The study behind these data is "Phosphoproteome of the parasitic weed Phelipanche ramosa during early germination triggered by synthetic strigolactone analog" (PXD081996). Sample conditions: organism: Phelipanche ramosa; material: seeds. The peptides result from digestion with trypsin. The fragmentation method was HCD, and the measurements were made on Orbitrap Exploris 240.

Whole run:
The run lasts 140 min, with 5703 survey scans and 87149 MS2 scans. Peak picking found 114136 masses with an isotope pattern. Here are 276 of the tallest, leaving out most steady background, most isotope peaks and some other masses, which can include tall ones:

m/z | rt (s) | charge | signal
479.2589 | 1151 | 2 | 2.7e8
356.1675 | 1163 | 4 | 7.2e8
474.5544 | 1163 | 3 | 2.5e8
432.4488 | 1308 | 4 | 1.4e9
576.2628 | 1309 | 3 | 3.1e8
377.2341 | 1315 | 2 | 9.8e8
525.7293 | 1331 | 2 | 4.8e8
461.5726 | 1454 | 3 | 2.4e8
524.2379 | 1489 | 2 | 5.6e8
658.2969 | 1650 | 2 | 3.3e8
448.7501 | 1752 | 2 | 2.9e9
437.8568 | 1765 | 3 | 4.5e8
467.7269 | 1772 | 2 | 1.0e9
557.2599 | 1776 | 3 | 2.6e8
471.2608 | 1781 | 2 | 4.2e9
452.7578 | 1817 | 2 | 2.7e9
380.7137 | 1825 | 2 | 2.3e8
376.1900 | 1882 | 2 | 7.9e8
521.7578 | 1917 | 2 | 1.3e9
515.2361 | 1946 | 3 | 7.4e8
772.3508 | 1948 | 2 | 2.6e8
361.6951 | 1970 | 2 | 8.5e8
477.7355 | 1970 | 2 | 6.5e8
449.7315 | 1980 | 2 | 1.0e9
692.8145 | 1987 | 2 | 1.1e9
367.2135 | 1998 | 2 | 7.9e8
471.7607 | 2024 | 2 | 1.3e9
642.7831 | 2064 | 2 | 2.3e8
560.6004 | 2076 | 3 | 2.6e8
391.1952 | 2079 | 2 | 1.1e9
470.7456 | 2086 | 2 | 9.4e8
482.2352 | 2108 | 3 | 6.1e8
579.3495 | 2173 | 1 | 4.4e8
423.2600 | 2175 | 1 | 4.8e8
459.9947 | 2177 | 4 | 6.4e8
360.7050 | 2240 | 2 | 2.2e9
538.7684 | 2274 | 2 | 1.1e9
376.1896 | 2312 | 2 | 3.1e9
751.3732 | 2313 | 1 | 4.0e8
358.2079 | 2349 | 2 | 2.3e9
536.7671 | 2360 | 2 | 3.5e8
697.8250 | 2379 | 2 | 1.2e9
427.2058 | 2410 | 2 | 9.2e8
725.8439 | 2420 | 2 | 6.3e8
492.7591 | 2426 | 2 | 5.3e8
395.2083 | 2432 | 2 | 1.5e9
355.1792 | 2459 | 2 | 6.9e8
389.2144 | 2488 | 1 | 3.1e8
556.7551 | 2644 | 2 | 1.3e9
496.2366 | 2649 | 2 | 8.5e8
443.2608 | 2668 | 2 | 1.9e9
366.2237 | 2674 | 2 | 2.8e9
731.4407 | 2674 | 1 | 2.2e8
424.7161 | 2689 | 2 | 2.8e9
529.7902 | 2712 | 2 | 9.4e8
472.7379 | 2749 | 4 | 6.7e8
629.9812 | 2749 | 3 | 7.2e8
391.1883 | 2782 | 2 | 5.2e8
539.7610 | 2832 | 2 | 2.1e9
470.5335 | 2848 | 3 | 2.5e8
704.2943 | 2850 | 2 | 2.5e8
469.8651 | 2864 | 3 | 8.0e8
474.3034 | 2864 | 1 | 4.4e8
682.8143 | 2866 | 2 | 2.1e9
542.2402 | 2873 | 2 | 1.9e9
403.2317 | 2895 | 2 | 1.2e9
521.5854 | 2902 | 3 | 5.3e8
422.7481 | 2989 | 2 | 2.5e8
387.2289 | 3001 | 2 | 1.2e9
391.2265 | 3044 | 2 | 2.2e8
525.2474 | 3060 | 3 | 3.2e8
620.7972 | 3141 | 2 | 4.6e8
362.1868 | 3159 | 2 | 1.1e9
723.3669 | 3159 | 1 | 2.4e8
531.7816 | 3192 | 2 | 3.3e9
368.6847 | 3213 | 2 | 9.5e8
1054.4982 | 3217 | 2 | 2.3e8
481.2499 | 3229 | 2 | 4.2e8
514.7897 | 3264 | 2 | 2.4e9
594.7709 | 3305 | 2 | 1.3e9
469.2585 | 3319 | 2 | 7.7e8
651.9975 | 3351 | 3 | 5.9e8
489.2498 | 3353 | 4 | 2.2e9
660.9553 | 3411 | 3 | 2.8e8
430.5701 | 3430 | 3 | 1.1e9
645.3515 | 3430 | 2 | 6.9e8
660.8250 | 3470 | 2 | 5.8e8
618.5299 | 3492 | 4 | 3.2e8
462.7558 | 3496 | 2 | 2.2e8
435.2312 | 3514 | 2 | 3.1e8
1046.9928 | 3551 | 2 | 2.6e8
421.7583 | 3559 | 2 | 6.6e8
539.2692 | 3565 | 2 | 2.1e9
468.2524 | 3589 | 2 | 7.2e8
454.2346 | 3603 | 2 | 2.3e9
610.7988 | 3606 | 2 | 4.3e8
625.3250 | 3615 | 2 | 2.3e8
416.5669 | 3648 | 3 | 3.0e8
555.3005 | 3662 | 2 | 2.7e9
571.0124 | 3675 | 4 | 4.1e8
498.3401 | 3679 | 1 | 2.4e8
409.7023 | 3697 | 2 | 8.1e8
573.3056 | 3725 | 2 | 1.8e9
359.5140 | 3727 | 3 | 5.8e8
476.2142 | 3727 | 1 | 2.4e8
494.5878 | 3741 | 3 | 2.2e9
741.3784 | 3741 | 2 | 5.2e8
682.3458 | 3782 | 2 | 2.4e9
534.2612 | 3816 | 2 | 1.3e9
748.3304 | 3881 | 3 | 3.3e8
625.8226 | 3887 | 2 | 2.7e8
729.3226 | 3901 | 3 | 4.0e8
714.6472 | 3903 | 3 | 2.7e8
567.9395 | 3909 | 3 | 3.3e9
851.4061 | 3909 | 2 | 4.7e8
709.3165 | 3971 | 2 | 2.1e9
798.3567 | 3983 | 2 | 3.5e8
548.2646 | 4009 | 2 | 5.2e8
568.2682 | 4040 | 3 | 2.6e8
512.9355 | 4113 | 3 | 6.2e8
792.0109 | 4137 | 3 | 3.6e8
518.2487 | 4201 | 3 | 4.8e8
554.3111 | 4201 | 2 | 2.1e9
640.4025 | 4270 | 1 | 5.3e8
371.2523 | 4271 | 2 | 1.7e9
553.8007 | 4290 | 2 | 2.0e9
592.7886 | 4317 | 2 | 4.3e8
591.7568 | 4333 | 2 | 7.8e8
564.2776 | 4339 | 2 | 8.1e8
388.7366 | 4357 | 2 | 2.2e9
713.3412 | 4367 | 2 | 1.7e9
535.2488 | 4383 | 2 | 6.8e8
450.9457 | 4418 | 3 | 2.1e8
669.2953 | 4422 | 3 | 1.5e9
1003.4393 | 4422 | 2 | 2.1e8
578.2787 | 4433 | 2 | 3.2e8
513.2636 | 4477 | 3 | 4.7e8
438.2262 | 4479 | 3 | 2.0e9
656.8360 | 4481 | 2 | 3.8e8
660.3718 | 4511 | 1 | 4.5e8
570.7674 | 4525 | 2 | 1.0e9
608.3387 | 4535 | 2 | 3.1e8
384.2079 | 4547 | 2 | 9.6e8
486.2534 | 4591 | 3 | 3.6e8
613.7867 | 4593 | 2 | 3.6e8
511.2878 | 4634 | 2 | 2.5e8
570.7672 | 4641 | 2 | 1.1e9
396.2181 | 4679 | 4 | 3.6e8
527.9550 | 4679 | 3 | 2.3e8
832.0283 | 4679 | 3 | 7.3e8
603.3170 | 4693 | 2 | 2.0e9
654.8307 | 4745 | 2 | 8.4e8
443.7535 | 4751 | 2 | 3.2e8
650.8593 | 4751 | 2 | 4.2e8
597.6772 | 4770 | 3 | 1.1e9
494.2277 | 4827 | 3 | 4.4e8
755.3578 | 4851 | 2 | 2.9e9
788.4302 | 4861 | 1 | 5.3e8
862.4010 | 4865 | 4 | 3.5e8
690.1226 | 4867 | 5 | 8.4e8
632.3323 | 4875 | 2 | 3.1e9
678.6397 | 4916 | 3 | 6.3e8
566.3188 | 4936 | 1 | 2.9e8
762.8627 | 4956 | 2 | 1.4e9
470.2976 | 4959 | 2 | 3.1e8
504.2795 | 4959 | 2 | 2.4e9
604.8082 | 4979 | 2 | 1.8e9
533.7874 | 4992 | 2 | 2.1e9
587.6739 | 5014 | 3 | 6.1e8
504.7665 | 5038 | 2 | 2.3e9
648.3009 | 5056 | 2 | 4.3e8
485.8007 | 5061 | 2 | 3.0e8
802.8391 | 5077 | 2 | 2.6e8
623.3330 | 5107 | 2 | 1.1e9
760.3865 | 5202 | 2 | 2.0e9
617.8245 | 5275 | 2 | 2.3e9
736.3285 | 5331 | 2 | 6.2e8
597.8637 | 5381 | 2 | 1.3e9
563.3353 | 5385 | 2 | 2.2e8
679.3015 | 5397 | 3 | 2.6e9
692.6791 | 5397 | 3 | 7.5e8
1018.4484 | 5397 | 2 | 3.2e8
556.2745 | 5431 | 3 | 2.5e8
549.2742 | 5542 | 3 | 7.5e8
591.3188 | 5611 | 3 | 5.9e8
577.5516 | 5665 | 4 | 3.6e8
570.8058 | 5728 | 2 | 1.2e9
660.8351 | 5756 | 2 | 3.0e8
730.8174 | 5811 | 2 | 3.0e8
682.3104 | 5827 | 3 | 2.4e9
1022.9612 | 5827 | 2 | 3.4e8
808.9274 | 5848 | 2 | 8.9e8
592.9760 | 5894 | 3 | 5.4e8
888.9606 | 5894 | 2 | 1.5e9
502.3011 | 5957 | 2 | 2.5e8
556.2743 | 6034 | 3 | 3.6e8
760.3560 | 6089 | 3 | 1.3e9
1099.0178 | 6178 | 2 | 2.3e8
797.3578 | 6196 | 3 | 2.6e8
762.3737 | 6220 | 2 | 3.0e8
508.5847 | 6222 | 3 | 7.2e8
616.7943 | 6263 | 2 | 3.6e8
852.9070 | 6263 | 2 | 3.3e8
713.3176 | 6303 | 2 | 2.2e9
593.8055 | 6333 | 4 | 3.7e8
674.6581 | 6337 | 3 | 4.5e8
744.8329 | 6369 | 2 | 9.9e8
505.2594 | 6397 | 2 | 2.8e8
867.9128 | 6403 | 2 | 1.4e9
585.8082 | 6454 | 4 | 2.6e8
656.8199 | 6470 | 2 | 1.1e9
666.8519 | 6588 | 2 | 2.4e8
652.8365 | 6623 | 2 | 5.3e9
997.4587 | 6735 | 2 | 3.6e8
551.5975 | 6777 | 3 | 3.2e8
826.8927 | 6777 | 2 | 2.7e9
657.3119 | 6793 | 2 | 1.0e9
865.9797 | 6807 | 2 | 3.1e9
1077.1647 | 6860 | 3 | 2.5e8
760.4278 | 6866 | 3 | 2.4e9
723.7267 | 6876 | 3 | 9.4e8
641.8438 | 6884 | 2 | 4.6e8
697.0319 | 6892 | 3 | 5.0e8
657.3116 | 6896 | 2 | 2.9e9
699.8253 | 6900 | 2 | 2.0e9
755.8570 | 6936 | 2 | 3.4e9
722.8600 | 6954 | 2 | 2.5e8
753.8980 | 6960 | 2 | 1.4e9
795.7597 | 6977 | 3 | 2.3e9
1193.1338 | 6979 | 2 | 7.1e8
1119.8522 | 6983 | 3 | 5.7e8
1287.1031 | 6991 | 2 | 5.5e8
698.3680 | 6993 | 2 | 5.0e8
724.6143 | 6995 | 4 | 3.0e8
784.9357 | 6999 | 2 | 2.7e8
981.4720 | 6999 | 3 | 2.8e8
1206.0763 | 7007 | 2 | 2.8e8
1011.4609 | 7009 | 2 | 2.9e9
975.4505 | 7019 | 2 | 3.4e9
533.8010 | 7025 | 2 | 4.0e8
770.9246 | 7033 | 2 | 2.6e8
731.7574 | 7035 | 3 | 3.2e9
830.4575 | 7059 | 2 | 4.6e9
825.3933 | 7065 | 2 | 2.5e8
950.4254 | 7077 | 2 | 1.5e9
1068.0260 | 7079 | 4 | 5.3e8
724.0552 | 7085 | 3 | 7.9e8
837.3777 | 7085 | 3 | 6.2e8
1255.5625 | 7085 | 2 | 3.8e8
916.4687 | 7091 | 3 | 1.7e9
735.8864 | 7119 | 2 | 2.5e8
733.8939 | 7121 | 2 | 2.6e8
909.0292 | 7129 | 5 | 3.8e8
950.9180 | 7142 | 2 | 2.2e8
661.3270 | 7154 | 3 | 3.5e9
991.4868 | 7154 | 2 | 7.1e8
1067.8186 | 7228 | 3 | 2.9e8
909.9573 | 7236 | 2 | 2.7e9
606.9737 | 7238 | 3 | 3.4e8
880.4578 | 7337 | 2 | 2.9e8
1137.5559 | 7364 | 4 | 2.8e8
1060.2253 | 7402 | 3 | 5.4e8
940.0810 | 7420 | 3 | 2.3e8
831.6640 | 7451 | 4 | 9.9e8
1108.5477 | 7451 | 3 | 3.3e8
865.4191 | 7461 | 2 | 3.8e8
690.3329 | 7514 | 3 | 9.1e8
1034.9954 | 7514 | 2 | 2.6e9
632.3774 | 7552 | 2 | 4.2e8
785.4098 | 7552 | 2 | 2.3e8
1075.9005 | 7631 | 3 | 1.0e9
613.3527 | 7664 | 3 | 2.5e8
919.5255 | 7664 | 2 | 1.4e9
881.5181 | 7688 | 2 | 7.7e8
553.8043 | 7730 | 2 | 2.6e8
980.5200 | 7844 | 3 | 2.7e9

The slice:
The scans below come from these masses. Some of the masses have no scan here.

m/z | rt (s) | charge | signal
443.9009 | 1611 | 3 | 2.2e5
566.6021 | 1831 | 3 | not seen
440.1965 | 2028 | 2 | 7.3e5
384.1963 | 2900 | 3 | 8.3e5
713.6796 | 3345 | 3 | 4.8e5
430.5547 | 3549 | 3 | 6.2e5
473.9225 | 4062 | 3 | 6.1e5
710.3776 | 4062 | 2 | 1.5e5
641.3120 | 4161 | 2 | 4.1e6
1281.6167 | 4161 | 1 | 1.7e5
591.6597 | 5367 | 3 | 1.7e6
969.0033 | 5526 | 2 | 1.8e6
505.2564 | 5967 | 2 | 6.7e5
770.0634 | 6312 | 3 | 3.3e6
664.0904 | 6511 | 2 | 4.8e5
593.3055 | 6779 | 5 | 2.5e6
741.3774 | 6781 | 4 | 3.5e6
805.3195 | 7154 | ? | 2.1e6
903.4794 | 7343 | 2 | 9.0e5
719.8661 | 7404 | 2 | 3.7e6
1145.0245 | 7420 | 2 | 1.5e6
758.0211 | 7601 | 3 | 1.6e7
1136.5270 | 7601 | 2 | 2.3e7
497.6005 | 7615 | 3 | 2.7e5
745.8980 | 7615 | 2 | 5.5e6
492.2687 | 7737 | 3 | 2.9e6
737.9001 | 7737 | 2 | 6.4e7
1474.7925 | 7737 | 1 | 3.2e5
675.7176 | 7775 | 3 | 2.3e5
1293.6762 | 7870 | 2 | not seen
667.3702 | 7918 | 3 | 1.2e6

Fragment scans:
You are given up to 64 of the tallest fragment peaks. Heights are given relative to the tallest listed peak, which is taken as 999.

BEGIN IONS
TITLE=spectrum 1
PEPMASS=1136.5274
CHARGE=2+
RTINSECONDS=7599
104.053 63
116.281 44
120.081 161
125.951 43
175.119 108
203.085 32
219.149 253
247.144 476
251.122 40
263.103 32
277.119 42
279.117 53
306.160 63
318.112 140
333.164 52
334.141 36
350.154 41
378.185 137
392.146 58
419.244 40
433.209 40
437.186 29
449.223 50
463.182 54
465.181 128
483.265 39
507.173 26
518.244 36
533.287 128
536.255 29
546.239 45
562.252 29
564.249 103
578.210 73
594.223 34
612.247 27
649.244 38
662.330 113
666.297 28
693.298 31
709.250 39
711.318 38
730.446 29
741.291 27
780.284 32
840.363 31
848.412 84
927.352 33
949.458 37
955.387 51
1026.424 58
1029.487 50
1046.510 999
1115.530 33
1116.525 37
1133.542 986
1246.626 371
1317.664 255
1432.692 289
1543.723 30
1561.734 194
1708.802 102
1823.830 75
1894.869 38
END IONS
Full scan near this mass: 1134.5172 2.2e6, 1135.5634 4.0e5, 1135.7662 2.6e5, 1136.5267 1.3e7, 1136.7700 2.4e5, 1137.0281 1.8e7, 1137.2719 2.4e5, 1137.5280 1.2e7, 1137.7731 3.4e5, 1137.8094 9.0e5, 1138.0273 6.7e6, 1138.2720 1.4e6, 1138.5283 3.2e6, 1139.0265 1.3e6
Annotated peaks: y1 +R at 175.119; y2 +M at 306.160; y3 +L at 419.244; y4 +N at 533.287; y5 +E at 662.330; y6 +W at 848.412; y7 +T at 949.458; y8 +P at 1046.510; y9 +S at 1133.542; y10 +L at 1246.626; y11 +A at 1317.664; y12 +D at 1432.692; y13 +E at 1561.734; y14 +F at 1708.802; y15 +D at 1823.830; y16 +A at 1894.869; b2 +VF at 247.144; b3 +M at 378.185; b4 +A at 449.223; b5 +D at 564.249; b6 +F at 711.318; b7 +E at 840.363; b8 +D at 955.387; b9 +A at 1026.424; y8-NH3 at 1029.487; y9-H2O at 1115.530; y9-NH3 at 1116.525; y13-H2O at 1543.723; b5-H2O at 546.239; a2 at 219.149; a5 at 536.255; internal-MA at 203.085; internal-FM-CO at 251.122; internal-DF at 263.103; internal-FE at 277.119; internal-FM at 279.117; internal-MAD at 318.112; internal-ADF at 334.141; internal-FMA at 350.154; internal-DFE at 392.146; internal-ADFE at 463.182; internal-FMAD at 465.181; internal-DFED at 507.173; M immonium at 104.053; F immonium at 120.081
Top hit: VFMADFEDALSPTWENLMR (very strong)

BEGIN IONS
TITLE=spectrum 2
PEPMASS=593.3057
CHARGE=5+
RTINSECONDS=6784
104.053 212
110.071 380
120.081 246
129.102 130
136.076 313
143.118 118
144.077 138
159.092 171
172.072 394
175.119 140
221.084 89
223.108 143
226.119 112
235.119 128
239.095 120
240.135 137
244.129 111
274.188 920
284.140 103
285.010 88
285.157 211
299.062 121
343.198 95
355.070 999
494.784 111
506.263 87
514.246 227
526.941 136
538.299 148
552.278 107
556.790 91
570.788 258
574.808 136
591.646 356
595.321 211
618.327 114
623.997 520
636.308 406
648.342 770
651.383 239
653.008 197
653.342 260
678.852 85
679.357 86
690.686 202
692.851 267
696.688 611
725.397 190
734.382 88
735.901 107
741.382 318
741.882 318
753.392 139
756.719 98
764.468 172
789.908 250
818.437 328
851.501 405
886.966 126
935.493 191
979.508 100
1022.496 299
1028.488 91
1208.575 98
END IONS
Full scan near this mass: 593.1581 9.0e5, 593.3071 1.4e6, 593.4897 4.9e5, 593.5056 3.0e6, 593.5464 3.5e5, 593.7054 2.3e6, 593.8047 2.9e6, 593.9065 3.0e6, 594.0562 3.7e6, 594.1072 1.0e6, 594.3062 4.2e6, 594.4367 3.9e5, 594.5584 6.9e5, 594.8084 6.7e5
Annotated peaks: y1 +R at 175.119; y2 +V at 274.188; y4 +YD at 552.278; b2 +DK at 244.129; b3 +V at 343.198; b4 +Y at 506.263; b9^2 at 514.246; b10^2 +L at 570.788; b11^2 +M at 636.308; b12^2 +I at 692.851; b13^2 +P at 741.382; y5-NH3 at 648.342; b2-H2O at 226.119; M immonium at 104.053; H immonium at 110.071; F immonium at 120.081; Y immonium at 136.076; W immonium at 159.092; b13^2 iso1 at 741.882
Top hit: DKVYPEGTHLMIPWFERPVIYDVR selected as M+2 (strong)

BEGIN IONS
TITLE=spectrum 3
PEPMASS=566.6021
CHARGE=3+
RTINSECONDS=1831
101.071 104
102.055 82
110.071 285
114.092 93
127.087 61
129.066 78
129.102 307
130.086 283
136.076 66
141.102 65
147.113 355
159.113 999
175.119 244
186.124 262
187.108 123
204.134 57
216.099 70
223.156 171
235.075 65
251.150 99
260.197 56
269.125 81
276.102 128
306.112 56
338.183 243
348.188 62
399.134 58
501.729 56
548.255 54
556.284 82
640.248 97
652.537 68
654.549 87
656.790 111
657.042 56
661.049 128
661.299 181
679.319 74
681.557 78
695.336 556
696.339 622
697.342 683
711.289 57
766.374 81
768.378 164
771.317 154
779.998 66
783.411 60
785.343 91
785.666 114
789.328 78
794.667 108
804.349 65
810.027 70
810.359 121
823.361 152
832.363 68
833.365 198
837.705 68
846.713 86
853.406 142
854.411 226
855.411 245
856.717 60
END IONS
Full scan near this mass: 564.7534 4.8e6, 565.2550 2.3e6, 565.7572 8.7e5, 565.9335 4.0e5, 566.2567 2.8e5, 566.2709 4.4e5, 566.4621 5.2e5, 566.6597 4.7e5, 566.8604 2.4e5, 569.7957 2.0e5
Annotated peaks: no assignments
Top hit: no confident match

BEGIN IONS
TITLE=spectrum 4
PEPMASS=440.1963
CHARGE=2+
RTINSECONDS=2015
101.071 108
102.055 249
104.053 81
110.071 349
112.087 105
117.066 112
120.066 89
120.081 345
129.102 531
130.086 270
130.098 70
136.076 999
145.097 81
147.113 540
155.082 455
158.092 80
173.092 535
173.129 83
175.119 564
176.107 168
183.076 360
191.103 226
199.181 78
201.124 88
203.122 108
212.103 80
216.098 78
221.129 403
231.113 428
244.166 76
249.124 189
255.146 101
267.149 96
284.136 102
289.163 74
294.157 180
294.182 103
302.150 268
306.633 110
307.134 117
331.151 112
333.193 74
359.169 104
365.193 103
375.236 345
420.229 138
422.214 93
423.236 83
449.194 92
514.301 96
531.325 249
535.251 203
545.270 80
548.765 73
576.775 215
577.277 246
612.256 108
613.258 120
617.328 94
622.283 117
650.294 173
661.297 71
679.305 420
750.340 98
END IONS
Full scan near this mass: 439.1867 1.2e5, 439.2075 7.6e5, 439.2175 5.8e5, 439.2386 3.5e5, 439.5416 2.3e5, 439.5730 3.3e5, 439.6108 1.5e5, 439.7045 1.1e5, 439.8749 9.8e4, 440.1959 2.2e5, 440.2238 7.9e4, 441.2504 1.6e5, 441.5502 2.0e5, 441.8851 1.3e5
Annotated peaks: y1 +K at 147.113; y2 +W at 333.193; y3 +S at 420.229; y4 +D at 535.251; y5 +S at 622.283; y6 +G at 679.305; y7 +A at 750.340; y1-H2O at 129.102; y1-NH3 at 130.086; y6-H2O at 661.297; y6-H2O^2 at 331.151; b2-H2O at 183.076; a1 at 102.055; a2 at 173.092; internal-AGS at 216.098
Top hit: EAGSDSWK (very strong)

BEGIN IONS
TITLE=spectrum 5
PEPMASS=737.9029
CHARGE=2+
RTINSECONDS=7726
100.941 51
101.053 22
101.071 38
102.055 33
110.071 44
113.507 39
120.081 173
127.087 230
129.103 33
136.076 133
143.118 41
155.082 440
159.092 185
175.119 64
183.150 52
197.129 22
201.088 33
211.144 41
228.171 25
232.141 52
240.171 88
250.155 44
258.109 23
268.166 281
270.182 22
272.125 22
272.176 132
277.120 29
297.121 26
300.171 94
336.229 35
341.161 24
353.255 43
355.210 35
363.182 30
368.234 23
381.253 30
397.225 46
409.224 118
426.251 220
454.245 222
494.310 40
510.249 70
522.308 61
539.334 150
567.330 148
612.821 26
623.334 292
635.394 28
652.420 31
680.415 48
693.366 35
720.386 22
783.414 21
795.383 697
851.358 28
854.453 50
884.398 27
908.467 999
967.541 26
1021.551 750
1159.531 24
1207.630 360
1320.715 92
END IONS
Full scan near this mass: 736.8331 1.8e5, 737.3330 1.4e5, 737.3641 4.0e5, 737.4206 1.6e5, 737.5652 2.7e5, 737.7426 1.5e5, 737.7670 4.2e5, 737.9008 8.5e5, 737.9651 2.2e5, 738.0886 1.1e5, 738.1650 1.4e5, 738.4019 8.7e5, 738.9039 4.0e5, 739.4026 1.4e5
Annotated peaks: y1 +R at 175.119; y2 +G at 232.141; y3 +M at 363.182; y4 +F at 510.249; y5 +I at 623.334; y7 +GD at 795.383; y8 +L at 908.467; y9 +I at 1021.551; y10 +W at 1207.630; y11 +L at 1320.715; b2 +GP at 155.082; b3 +L at 268.166; b4 +W at 454.245; b5 +I at 567.330; b6 +L at 680.415; b3-H2O at 250.155; a2 at 127.087; a3 at 240.171; a4 at 426.251; a5 at 539.334; a6 at 652.420; internal-PL-CO at 183.150; internal-PL at 211.144; internal-LW-CO at 272.176; internal-LW at 300.171; internal-PLW at 397.225; F immonium at 120.081; W immonium at 159.092
Top hit: GPLWILGDIFMGR (strong)

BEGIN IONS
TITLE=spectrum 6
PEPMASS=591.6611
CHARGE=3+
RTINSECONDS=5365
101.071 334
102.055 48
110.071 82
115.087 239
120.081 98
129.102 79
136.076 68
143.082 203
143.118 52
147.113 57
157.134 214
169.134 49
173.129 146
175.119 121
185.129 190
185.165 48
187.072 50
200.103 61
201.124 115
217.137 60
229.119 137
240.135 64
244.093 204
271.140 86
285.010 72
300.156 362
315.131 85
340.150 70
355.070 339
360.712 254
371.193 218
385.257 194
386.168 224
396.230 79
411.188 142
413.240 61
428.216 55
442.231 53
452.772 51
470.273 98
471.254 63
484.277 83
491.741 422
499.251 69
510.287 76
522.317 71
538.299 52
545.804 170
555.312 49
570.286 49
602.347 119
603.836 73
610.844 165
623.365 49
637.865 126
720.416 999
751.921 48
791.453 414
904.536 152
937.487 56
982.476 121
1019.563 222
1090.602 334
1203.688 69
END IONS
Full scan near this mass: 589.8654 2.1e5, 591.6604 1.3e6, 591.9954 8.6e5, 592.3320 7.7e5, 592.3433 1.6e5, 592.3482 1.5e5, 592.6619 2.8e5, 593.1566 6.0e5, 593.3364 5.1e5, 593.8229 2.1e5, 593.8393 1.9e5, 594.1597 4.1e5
Annotated peaks: y1 +R at 175.119; y3 +PI at 385.257; y4 +H at 522.317; y5 +T at 623.365; y6 +P at 720.416; y6^2 at 360.712; y7 +A at 791.453; y7^2 at 396.230; y8 +L at 904.536; y8^2 at 452.772; y9 +D at 1019.563; y9^2 at 510.287; y10 +A at 1090.602; y10^2 at 545.804; y11 +L at 1203.688; y11^2 at 602.347; y12^2 +A at 637.865; y14^2 +DI at 751.921; b2 +AA at 143.082; b3 +Q at 271.140; b4 +D at 386.168; b5 +I at 499.251; b6 +A at 570.286; a2 at 115.087; a5 at 471.254; internal-IA-CO at 157.134; internal-IA at 185.129; internal-AD at 187.072; internal-AQ at 200.103; internal-DI-CO at 201.124; internal-DI at 229.119; internal-QD at 244.093; internal-DIA at 300.156; internal-AQD at 315.131; internal-ALAD at 371.193; internal-DIAL at 413.240; internal-AQDI at 428.216; Q immonium at 101.071; H immonium at 110.071
Top hit: AAQDIALADLAPTHPIR (very strong)

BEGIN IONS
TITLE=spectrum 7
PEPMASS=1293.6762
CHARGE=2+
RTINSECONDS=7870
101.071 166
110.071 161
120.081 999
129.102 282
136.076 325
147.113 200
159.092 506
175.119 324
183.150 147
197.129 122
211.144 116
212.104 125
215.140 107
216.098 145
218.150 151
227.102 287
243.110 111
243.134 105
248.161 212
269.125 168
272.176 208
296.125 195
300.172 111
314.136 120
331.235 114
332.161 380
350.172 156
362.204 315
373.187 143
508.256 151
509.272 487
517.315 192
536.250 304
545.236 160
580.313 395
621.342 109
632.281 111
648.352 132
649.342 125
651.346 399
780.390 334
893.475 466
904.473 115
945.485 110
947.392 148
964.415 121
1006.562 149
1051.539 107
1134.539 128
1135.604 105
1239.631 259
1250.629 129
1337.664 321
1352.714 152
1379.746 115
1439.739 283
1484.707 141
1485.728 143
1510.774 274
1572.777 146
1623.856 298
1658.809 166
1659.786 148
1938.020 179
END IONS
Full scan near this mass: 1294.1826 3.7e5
Annotated peaks: y1 +K at 147.113; y2 +A at 218.150; y3 +I at 331.235; y4 +W at 517.315; y5 +M at 648.352; y7 +QQ at 904.473; y8 +F at 1051.539; y10 +ST at 1239.631; y11 +L at 1352.714; y12 +S at 1439.739; y13 +A at 1510.774; y14 +L at 1623.856; y18 at 1938.020; b3 +YSV at 350.172; b4 +W at 536.250; b5 +I at 649.342; y1-H2O at 129.102; b3-H2O at 332.161; b9-H2O at 945.485; a4 at 508.256; a5 at 621.342; internal-SVW at 373.187; Q immonium at 101.071; F immonium at 120.081; Y immonium at 136.076; W immonium at 159.092
Top hit: YSVWIGGSILASLSTFQQMWIAK (very strong)

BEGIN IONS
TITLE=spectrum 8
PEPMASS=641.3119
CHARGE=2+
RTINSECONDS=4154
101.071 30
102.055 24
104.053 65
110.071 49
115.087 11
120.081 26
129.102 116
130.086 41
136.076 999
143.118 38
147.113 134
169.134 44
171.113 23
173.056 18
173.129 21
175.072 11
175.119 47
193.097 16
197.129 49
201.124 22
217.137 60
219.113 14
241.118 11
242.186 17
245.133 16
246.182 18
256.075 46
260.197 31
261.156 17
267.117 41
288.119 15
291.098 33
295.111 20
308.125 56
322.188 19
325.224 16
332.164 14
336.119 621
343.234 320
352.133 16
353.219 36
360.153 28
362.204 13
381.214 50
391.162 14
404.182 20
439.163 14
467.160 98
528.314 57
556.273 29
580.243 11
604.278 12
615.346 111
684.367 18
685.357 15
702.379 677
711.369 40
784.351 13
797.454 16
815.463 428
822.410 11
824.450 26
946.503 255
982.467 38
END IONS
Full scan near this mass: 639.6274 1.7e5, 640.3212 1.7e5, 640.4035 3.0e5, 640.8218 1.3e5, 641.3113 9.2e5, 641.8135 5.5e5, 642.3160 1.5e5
Annotated peaks: y1 +K at 147.113; y2 +V at 246.182; y3 +P at 343.234; y5 +GQ at 528.314; y6 +S at 615.346; y7 +S at 702.379; y8 +I at 815.463; y9 +M at 946.503; b2 +DG at 173.056; b3 +Y at 336.119; b4 +M at 467.160; b5 +I at 580.243; y1-H2O at 129.102; y1-NH3 at 130.086; y3-H2O at 325.224; y7-H2O at 684.367; y7-NH3 at 685.357; y8-H2O at 797.454; a3 at 308.125; a4 at 439.163; internal-PV-CO at 169.134; internal-IS-CO at 173.129; internal-SS at 175.072; internal-PV at 197.129; internal-IS at 201.124; internal-MI-CO at 217.137; internal-MI at 245.133; internal-YM-CO at 267.117; internal-YM at 295.111; internal-MIS at 332.164; internal-GYM at 352.133; internal-SSGQ at 360.153; Q immonium at 101.071; M immonium at 104.053; Y immonium at 136.076
Top hit: DGYMISSGQPVK (very strong)

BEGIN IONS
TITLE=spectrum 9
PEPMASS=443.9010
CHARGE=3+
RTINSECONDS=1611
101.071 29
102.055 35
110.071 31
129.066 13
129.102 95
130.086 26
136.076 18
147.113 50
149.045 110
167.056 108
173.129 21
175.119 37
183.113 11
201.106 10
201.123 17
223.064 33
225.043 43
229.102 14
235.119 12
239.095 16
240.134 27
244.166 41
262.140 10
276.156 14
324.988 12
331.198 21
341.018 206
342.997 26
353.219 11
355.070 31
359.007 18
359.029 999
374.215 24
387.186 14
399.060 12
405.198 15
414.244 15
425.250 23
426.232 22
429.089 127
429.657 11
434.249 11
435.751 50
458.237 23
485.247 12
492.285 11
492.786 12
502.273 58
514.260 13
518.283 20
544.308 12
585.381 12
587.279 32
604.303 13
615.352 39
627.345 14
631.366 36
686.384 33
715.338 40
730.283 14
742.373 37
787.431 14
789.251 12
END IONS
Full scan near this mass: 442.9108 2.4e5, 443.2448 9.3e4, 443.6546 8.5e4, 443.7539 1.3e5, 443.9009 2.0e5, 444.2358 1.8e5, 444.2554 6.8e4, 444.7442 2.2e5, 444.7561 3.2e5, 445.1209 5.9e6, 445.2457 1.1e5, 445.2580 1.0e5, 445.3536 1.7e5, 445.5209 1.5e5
Annotated peaks: y1 +R at 175.119; y3 +AQ at 374.215; y4 +Q at 502.273; y5 +I at 615.352; b4 at 458.237; b5 +E at 587.279; b6 +Q at 715.338; b9^2 +IQA at 514.260; y4-NH3 at 485.247; Q immonium at 101.071; E immonium at 102.055
Top hit: RATEEQIQAQR (strong)

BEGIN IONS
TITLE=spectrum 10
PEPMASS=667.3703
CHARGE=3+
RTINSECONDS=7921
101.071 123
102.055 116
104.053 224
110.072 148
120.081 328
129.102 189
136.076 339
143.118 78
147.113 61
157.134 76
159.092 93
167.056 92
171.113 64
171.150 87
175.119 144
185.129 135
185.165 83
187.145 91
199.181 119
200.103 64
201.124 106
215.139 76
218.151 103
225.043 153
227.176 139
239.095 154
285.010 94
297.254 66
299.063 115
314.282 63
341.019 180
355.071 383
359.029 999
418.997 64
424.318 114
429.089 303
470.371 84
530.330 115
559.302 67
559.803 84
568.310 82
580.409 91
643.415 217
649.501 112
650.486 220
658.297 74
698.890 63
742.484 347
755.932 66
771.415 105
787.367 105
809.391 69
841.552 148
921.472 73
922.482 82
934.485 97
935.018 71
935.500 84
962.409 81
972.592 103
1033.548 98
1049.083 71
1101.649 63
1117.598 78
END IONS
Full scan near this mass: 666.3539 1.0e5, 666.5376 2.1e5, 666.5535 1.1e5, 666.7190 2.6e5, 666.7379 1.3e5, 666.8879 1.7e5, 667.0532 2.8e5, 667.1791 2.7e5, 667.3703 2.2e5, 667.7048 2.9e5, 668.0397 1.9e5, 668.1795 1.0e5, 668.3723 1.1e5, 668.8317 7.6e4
Annotated peaks: no assignments
Top hit: unidentified

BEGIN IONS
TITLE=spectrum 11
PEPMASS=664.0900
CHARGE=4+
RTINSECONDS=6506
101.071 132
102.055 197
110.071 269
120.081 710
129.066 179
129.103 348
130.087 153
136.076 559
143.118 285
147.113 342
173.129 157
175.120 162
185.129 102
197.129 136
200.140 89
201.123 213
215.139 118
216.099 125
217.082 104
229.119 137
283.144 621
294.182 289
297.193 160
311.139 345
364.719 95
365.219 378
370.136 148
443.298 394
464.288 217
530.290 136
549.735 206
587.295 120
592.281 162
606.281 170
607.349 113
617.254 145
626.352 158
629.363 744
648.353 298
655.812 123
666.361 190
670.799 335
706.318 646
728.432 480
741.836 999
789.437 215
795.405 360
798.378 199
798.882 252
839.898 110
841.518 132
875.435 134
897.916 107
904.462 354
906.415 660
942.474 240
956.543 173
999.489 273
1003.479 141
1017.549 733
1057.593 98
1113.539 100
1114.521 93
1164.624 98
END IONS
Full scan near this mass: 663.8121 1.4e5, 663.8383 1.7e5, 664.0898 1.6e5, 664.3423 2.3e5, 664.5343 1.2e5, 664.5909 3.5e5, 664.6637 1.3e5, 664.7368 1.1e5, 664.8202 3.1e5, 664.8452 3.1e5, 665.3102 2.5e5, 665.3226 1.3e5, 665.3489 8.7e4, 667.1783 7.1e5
Annotated peaks: y1 +K at 147.113; y4 +PAK at 443.298; y6 +GE at 629.363; y7 +V at 728.432; y7^2 at 364.719; y8 +L at 841.518; y9 +D at 956.543; y10 +T at 1057.593; b2 +TD at 217.082; b5 +RED at 617.254; b9^2 at 549.735; b10^2 +I at 606.281; b11^2 +E at 670.799; b12^2 +A at 706.318; b13^2 +A at 741.836; b14^2 +L at 798.378; b16^2 +TD at 906.415; y1-H2O at 129.103; y1-NH3 at 130.087; b15-H2O^2 at 839.898; b18-H2O^2 at 1003.479; internal-AL at 185.129; internal-LT-H2O at 197.129; internal-AK at 200.140; internal-DL-CO at 201.123; internal-LT at 215.139; internal-DL at 229.119; internal-PAK at 297.193; E immonium at 102.055; H immonium at 110.071; y7^2 iso1 at 365.219; b14^2 iso1 at 798.882
Top hit: TDREDVHMNIEAALTDLVGEPAKK selected as M+1 (very strong)

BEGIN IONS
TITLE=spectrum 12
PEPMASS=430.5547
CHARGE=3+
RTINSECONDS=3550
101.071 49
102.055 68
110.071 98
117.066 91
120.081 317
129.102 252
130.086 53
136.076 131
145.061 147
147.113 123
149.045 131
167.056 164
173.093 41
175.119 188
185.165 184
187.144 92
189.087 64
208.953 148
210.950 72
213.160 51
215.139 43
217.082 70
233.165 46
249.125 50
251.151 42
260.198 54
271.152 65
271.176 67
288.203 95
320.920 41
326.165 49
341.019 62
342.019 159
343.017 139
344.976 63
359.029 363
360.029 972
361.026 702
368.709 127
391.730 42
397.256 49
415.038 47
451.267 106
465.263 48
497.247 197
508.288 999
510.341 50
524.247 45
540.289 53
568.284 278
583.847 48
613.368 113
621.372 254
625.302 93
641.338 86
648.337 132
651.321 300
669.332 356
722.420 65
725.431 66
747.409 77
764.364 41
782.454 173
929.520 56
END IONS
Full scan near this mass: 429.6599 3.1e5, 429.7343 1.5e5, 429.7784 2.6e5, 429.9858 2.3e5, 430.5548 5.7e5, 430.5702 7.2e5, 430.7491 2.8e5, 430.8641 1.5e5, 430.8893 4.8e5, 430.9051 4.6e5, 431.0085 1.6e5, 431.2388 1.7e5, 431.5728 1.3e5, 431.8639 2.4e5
Annotated peaks: y1 +K at 147.113; y2 +I at 260.198; y3 +H at 397.256; y4 +L at 510.341; y7 +GGT at 725.431; y8 +G at 782.454; y8^2 at 391.730; y9 +F at 929.520; y9^2 at 465.263; b2 +SG at 145.061; y1-H2O at 129.102; y1-NH3 at 130.086; a2 at 117.066; E immonium at 102.055; H immonium at 110.071; F immonium at 120.081
Top hit: SGSEFGGGTLHIK (strong)

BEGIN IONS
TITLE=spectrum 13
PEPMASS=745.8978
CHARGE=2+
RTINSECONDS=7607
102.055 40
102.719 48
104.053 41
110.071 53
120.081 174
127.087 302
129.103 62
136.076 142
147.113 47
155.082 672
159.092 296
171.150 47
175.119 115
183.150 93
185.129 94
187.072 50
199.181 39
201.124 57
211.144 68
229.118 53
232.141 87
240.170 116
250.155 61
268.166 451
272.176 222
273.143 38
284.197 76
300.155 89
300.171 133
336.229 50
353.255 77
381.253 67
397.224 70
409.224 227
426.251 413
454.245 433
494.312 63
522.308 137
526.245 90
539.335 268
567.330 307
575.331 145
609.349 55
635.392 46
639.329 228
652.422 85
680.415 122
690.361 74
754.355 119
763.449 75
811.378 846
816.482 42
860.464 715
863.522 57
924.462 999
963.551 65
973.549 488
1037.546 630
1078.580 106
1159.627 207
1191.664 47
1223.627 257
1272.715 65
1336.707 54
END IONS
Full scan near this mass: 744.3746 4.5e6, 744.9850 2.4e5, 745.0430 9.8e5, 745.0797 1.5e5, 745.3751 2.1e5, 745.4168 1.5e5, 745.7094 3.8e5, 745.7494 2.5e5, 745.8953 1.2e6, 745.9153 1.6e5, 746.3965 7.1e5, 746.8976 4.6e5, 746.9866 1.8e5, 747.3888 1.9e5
Compared with scan 5, this peptide measures about 15.99 Da heavier. The peaks in common include scan 5's b2, b3, b4, b5, b6, y1 and y2. Shifted by that mass: scan 5's y4 to 526.245, y5 to 639.329, y7 to 811.378, y8 to 924.462, y9 to 1037.546.
Annotated peaks: y1 +R at 175.119; y2 +G at 232.141; y4 +FM(+15.99) at 526.245; y5 +I at 639.329; y6 +D at 754.355; y7 +G at 811.378; y8 +L at 924.462; y9 +I at 1037.546; y10 +W at 1223.627; y11 +L at 1336.707; b2 +GP at 155.082; b3 +L at 268.166; b4 +W at 454.245; b5 +I at 567.330; b6 +L at 680.415; y5-CH4SO at 575.331; y6-CH4SO at 690.361; y8-CH4SO at 860.464; y9-CH4SO at 973.549; y10-CH4SO at 1159.627; y11-CH4SO at 1272.715; b3-H2O at 250.155; a2 at 127.087; a3 at 240.170; a4 at 426.251; a5 at 539.335; a6 at 652.422; internal-PL-CO at 183.150; internal-DI-CO at 201.124; internal-PL at 211.144; internal-DI at 229.118; internal-LW-CO at 272.176; internal-ILG at 284.197; internal-LW at 300.171; internal-PLW at 397.224; M immonium at 104.053; F immonium at 120.081; W immonium at 159.092
Top hit: GPLWILGDIFM(+15.99)GR (very strong)

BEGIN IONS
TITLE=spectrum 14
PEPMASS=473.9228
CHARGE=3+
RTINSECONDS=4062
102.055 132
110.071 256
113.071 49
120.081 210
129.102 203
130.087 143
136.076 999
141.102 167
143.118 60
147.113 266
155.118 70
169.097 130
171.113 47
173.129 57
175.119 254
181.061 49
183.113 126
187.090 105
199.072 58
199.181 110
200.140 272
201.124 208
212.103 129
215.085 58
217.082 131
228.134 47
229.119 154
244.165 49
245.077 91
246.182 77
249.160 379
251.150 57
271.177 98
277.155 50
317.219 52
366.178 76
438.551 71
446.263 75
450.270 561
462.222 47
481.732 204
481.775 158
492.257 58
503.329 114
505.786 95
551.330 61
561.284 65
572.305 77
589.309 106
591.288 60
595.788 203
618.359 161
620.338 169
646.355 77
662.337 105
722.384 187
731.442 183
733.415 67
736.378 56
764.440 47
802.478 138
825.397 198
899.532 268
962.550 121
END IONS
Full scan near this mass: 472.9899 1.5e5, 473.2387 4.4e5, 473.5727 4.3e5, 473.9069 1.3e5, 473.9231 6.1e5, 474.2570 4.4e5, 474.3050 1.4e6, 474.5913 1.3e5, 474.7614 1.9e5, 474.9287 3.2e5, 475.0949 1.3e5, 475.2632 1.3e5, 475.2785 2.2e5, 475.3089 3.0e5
Annotated peaks: y1 +R at 175.119; y4 +TVK at 503.329; y5 +D at 618.359; y6 +I at 731.442; y7 +A at 802.478; y8 +P at 899.532; y8^2 at 450.270; y10^2 +N(+0.98)E at 572.305; b2 +YL at 277.155; y9-H2O^2 at 505.786; y11-NH3^2 at 620.338; a2 at 249.160; E immonium at 102.055; Y immonium at 136.076
Top hit: YLN(+0.98)EPAIDTVKR (strong)

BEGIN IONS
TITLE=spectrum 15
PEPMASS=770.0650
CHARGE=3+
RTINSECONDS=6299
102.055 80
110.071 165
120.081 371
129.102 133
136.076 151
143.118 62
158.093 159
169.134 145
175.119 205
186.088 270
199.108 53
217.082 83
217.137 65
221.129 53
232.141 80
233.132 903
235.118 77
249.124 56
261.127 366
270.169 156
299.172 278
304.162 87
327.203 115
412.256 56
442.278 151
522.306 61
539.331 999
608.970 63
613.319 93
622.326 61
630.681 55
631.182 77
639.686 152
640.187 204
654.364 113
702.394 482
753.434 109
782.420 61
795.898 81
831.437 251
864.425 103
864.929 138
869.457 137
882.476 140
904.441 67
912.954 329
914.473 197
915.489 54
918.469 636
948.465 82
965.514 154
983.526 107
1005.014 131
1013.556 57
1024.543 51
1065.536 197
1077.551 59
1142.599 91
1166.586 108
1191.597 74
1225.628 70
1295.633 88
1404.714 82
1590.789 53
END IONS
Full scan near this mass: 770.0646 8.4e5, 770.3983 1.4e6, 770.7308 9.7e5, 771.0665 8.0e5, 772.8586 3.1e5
Annotated peaks: y1 +R at 175.119; y2 +G at 232.141; y4 +PL at 442.278; y5 +P at 539.331; y5^2 at 270.169; y6 +Y at 702.394; y7 +E at 831.437; y8 +S at 918.469; y9 +F at 1065.536; y10 +T at 1166.586; y11 +E at 1295.633; b2 +M(+15.99)I at 261.127; b9 at 1013.556; b10 +E at 1142.599; b11^2 +T at 622.326; y1-NH3 at 158.093; y5-NH3 at 522.306; b11-H2O at 1225.628; b11-H2O^2 at 613.319; a2 at 233.132; internal-PT at 199.108; internal-SE at 217.082; internal-TF-CO at 221.129; internal-TF at 249.124; internal-PTK at 327.203; internal-PTKPMV at 654.364; E immonium at 102.055; F immonium at 120.081; Y immonium at 136.076
Top hit: M(+15.99)IPTKPMVVETFSEYPPLGR (strong)

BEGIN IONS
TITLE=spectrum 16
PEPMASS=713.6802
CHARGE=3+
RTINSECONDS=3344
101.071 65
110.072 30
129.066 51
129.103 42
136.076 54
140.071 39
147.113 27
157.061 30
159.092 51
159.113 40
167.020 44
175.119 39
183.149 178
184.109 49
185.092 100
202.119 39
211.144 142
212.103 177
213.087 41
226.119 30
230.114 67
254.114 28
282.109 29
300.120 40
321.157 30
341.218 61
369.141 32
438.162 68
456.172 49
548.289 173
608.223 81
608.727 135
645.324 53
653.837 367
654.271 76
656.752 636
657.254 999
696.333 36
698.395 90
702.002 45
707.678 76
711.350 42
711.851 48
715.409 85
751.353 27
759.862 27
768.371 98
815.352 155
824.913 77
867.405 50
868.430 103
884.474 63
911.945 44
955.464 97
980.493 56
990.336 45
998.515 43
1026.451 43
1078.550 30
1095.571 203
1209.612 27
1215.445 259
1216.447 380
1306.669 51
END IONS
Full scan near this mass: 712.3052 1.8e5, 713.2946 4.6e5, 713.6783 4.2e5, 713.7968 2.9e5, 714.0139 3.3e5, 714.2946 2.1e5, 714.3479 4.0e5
Annotated peaks: y1 +K at 147.113; y3 +PP at 341.218; y6 +SNR at 698.395; y7 +W at 884.474; y8 +N at 998.515; y9 +P at 1095.571; y9^2 at 548.289; y10 +N at 1209.612; y11 +P at 1306.669; y11^2 at 653.837; y12^2 +D at 711.350; y13^2 +N at 768.371; y14^2 +L at 824.913; y15^2 +S at 868.430; y16^2 +S at 911.945; y17^2 +S at 955.464; b2 +QT at 230.114; y1-H2O at 129.103; y9-NH3 at 1078.550; y11-NH3^2 at 645.324; y13-NH3^2 at 759.862; b2-H2O at 212.103; b2-NH3 at 213.087; b3-NH3 at 300.120; b8-H2O at 815.352; b10-H2O at 1026.451; a1 at 101.071; a2 at 202.119; p-H2O^3 at 707.678; W immonium at 159.092; y12^2 iso1 at 711.851
Top hit: QTSSSLNDPNPNWSNRPPK (very strong)

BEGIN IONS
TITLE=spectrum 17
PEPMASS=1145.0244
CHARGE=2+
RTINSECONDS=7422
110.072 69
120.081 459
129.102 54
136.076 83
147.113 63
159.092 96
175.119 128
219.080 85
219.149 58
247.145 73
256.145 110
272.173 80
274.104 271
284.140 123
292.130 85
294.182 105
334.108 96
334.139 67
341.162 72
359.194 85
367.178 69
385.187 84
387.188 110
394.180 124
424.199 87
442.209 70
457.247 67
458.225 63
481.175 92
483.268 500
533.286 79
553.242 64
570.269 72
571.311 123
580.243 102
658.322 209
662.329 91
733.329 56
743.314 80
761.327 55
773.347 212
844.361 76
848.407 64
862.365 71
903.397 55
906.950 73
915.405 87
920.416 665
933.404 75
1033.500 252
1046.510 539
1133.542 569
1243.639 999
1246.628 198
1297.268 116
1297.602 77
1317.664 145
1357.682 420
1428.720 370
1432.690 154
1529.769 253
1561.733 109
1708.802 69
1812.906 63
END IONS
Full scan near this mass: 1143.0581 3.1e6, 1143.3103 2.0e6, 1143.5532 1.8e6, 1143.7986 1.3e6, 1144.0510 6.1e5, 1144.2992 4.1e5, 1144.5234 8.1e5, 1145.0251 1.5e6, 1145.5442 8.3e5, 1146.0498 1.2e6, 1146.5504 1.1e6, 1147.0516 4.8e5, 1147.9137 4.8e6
Annotated peaks: y1 +R at 175.119; y4 +NLM at 533.286; y5 +E at 662.329; y6 +W at 848.407; y8 +PT at 1046.510; y9 +S at 1133.542; y10 +L at 1246.628; y11 +A at 1317.664; y12 +D at 1432.690; y13 +E at 1561.733; y14 +F at 1708.802; b2 +VF at 247.145; b3 +M(+15.99) at 394.180; b5 +AD at 580.243; a2 at 219.149; internal-M(+15.99)AD at 334.108; internal-ADF at 334.139; internal-PTW-H2O at 367.178; internal-PTW at 385.187; internal-DALS at 387.188; internal-FM(+15.99)AD at 481.175; F immonium at 120.081; W immonium at 159.092
Top hit: VFM(+15.99)ADFEDALSPTWENLMR selected as M+1 (very strong)

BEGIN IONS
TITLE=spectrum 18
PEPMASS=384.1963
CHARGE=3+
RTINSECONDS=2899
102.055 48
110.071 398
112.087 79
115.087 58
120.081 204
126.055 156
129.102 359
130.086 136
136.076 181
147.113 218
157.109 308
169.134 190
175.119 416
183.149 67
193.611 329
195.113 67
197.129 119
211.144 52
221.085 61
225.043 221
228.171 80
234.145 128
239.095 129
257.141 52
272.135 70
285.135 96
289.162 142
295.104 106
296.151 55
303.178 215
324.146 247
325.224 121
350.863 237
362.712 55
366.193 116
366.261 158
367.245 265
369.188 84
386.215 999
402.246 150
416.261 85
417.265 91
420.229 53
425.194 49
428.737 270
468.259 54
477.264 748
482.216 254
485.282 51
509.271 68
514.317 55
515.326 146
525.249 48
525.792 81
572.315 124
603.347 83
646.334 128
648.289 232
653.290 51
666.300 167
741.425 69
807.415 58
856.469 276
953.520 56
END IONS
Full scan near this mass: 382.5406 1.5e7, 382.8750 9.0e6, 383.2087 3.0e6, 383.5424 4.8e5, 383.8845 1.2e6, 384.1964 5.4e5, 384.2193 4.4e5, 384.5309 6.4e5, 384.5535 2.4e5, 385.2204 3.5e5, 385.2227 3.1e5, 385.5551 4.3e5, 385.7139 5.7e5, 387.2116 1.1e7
Annotated peaks: no assignments
Top hit: no confident match

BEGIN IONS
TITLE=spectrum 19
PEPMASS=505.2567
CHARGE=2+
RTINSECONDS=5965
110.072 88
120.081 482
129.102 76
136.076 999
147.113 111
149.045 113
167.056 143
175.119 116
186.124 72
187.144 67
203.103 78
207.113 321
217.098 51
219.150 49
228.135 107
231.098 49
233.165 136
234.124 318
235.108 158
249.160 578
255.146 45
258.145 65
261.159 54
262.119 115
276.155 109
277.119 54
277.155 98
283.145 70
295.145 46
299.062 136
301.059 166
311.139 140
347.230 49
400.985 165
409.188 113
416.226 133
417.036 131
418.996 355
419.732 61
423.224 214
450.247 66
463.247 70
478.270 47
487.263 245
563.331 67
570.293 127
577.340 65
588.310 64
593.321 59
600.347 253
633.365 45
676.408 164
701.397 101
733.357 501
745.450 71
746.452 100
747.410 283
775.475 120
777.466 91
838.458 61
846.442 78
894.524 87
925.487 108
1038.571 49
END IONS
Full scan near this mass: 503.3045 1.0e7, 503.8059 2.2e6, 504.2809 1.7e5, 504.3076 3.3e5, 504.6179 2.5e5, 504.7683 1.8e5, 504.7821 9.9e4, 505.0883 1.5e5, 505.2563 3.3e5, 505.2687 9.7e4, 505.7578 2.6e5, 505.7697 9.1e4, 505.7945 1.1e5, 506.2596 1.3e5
Annotated peaks: y1 +K at 147.113; y2 +E at 276.155; y3 +F at 423.224; y4 +F at 570.293; y5 +Y at 733.357; y6 +L at 846.442; b2 +YL at 277.155; y1-H2O at 129.102; y2-H2O at 258.145; a2 at 249.160; F immonium at 120.081; Y immonium at 136.076
Top hit: YLYFFEK (strong)

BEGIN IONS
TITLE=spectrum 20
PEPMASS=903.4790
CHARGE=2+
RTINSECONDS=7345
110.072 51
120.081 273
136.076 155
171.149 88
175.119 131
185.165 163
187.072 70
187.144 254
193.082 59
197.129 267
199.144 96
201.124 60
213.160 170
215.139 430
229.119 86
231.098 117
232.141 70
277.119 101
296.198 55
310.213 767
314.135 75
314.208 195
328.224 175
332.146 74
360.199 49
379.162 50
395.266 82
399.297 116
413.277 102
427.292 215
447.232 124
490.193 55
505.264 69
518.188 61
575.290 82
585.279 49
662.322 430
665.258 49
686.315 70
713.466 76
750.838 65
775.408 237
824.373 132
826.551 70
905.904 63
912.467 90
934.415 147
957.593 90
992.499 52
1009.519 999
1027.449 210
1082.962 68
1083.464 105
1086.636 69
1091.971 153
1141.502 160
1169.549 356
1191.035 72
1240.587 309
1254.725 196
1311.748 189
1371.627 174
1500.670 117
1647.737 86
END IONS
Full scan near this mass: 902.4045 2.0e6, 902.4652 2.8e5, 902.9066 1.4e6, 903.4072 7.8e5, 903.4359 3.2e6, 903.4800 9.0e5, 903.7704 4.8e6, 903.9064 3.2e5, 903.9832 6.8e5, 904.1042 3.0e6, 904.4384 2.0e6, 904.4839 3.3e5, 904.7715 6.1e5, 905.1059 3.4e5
Annotated peaks: y1 +R at 175.119; y6 at 713.466; y7 +I at 826.551; y8 +M at 957.593; y9 +E at 1086.636; y11 +PA at 1254.725; y12 +G at 1311.748; b2 +TE at 231.098; b3 +T at 332.146; b3-H2O at 314.135; Y immonium at 136.076
Top hit: TETYGPAEMIQILAIR (strong)

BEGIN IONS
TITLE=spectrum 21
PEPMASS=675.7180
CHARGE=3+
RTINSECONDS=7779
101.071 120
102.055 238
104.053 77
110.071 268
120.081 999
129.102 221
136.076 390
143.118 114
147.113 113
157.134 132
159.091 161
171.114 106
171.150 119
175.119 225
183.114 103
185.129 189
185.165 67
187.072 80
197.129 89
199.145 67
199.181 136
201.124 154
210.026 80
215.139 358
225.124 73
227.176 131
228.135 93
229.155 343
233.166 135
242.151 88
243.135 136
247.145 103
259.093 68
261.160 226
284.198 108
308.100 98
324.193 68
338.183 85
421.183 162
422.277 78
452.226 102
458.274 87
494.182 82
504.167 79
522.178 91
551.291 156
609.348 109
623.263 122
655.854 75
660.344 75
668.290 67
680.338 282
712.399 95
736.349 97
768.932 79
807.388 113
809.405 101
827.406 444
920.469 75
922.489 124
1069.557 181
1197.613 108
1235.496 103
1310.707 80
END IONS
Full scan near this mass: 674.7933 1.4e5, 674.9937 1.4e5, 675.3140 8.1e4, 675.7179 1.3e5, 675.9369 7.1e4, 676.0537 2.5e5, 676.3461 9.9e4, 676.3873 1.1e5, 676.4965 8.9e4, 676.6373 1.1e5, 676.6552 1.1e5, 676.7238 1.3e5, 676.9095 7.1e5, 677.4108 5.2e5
Annotated peaks: no assignments
Top hit: none found

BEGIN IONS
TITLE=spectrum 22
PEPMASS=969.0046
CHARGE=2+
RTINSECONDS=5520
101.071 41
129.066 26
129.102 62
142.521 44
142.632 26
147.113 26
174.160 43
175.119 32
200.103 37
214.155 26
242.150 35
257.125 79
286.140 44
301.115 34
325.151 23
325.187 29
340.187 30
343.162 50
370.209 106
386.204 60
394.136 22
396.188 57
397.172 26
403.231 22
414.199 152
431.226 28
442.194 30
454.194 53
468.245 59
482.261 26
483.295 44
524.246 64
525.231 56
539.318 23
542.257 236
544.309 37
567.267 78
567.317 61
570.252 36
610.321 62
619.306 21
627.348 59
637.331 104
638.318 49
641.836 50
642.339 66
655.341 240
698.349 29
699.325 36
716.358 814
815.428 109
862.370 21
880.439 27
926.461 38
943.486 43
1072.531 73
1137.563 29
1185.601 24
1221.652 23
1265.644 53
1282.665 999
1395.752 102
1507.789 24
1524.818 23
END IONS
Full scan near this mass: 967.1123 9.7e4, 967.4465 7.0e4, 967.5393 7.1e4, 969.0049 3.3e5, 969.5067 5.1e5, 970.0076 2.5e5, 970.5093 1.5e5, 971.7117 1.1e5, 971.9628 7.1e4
Annotated peaks: y1 +K at 147.113; y3 +QQ at 403.231; y5 +SE at 619.306; y6 +P at 716.358; y7 +V at 815.428; y8 +Q at 943.486; y9 +E at 1072.531; y11 +PL at 1282.665; y11^2 at 641.836; y12 +I at 1395.752; b3 +GDL at 286.140; b4 +G at 343.162; b5 +A at 414.199; b6 +Q at 542.257; b7 +I at 655.341; b12 at 1221.652; y1-H2O at 129.102; y3-NH3 at 386.204; y6-H2O at 698.349; y6-NH3 at 699.325; y8-NH3 at 926.461; y11-NH3 at 1265.644; b4-H2O at 325.151; b5-H2O at 396.188; b6-H2O at 524.246; b6-NH3 at 525.231; b7-H2O at 637.331; b7-NH3 at 638.318; a7 at 627.348; internal-GA at 129.066; internal-AQ at 200.103; internal-QI-CO at 214.155; internal-QI at 242.150; internal-QQ at 257.125; internal-QVP at 325.187; internal-PLE at 340.187; internal-LGAQ at 370.209; internal-PSEQ at 442.194; internal-PLEQ at 468.245; internal-PLEQV at 567.317; internal-PSEQQ at 570.252; Q immonium at 101.071; y11^2 iso1 at 642.339
Top hit: GDLGAQIPLEQVPSEQQK (very strong)

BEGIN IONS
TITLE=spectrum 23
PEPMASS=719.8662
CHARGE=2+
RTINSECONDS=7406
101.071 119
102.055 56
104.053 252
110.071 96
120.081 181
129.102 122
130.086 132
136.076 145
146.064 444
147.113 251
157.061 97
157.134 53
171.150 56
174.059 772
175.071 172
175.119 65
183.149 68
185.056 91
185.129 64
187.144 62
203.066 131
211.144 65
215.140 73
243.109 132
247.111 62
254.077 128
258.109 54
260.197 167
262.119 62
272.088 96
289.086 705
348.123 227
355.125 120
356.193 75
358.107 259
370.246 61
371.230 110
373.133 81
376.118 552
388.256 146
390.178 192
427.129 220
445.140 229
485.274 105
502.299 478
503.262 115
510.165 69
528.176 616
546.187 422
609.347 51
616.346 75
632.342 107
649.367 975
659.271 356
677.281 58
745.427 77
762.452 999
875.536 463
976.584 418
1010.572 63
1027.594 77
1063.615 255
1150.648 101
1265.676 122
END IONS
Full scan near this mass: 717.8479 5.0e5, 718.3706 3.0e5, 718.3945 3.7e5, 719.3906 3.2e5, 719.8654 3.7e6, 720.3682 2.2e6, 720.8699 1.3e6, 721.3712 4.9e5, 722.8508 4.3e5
Annotated peaks: y1 +K at 147.113; y2 +L at 260.197; y3 +Q at 388.256; y4 +N at 502.299; y5 +F at 649.367; y6 +L at 762.452; y7 +L at 875.536; y8 +T at 976.584; y9 +S at 1063.615; y10 +S at 1150.648; y11 +D at 1265.676; b1 +(+42.01)-M at 174.059; b2 +D at 289.086; b3 +S at 376.118; b6 +STL at 677.281; y1-H2O at 129.102; y1-NH3 at 130.086; y3-H2O at 370.246; y3-NH3 at 371.230; y4-NH3 at 485.274; y5-NH3 at 632.342; y6-NH3 at 745.427; b3-H2O at 358.107; b4-H2O at 445.140; b5-H2O at 546.187; b6-H2O at 659.271; a1 at 146.064; a3 at 348.123; internal-SS-H2O at 157.061; internal-SS at 175.071; internal-DS-H2O at 185.056; internal-TL-CO at 187.144; internal-DS at 203.066; internal-TL at 215.140; internal-NQ at 243.109; internal-FN at 262.119; internal-NQL at 356.193; internal-FNQ at 390.178; internal-LFNQ at 503.262; Q immonium at 101.071; M immonium at 104.053; F immonium at 120.081
Top hit: (+42.01)-MDSSTLLFNQLK (very strong)

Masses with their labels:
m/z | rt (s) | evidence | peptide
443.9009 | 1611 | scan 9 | RATEEQIQAQR
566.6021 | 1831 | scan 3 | unlabelled
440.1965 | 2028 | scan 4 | EAGSDSWK
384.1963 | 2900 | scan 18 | unlabelled
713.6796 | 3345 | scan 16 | QTSSSLNDPNPNWSNRPPK
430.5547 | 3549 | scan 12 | SGSEFGGGTLHIK
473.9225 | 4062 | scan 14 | YLN(+0.98)EPAIDTVKR
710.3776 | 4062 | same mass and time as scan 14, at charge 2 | YLN(+0.98)EPAIDTVKR
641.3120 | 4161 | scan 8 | DGYMISSGQPVK
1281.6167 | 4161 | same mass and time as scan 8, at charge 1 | DGYMISSGQPVK
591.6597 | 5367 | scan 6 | AAQDIALADLAPTHPIR
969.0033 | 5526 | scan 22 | GDLGAQIPLEQVPSEQQK
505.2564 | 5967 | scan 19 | YLYFFEK
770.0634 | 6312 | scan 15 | M(+15.99)IPTKPMVVETFSEYPPLGR
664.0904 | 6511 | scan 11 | TDREDVHMNIEAALTDLVGEPAKK selected as M+1
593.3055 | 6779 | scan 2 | DKVYPEGTHLMIPWFERPVIYDVR selected as M+2
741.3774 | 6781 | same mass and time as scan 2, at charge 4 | DKVYPEGTHLMIPWFERPVIYDVR selected as M+2
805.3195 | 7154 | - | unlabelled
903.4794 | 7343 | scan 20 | TETYGPAEMIQILAIR
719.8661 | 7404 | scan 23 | (+42.01)-MDSSTLLFNQLK
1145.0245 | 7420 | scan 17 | VFM(+15.99)ADFEDALSPTWENLMR selected as M+1
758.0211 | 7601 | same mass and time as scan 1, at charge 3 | VFMADFEDALSPTWENLMR
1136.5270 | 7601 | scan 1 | VFMADFEDALSPTWENLMR
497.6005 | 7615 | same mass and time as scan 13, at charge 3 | GPLWILGDIFM(+15.99)GR
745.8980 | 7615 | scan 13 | GPLWILGDIFM(+15.99)GR
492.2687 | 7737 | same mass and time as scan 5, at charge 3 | GPLWILGDIFMGR
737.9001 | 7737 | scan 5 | GPLWILGDIFMGR
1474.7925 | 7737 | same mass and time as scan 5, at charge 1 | GPLWILGDIFMGR
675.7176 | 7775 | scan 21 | unlabelled
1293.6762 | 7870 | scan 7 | YSVWIGGSILASLSTFQQMWIAK
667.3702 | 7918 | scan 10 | unlabelled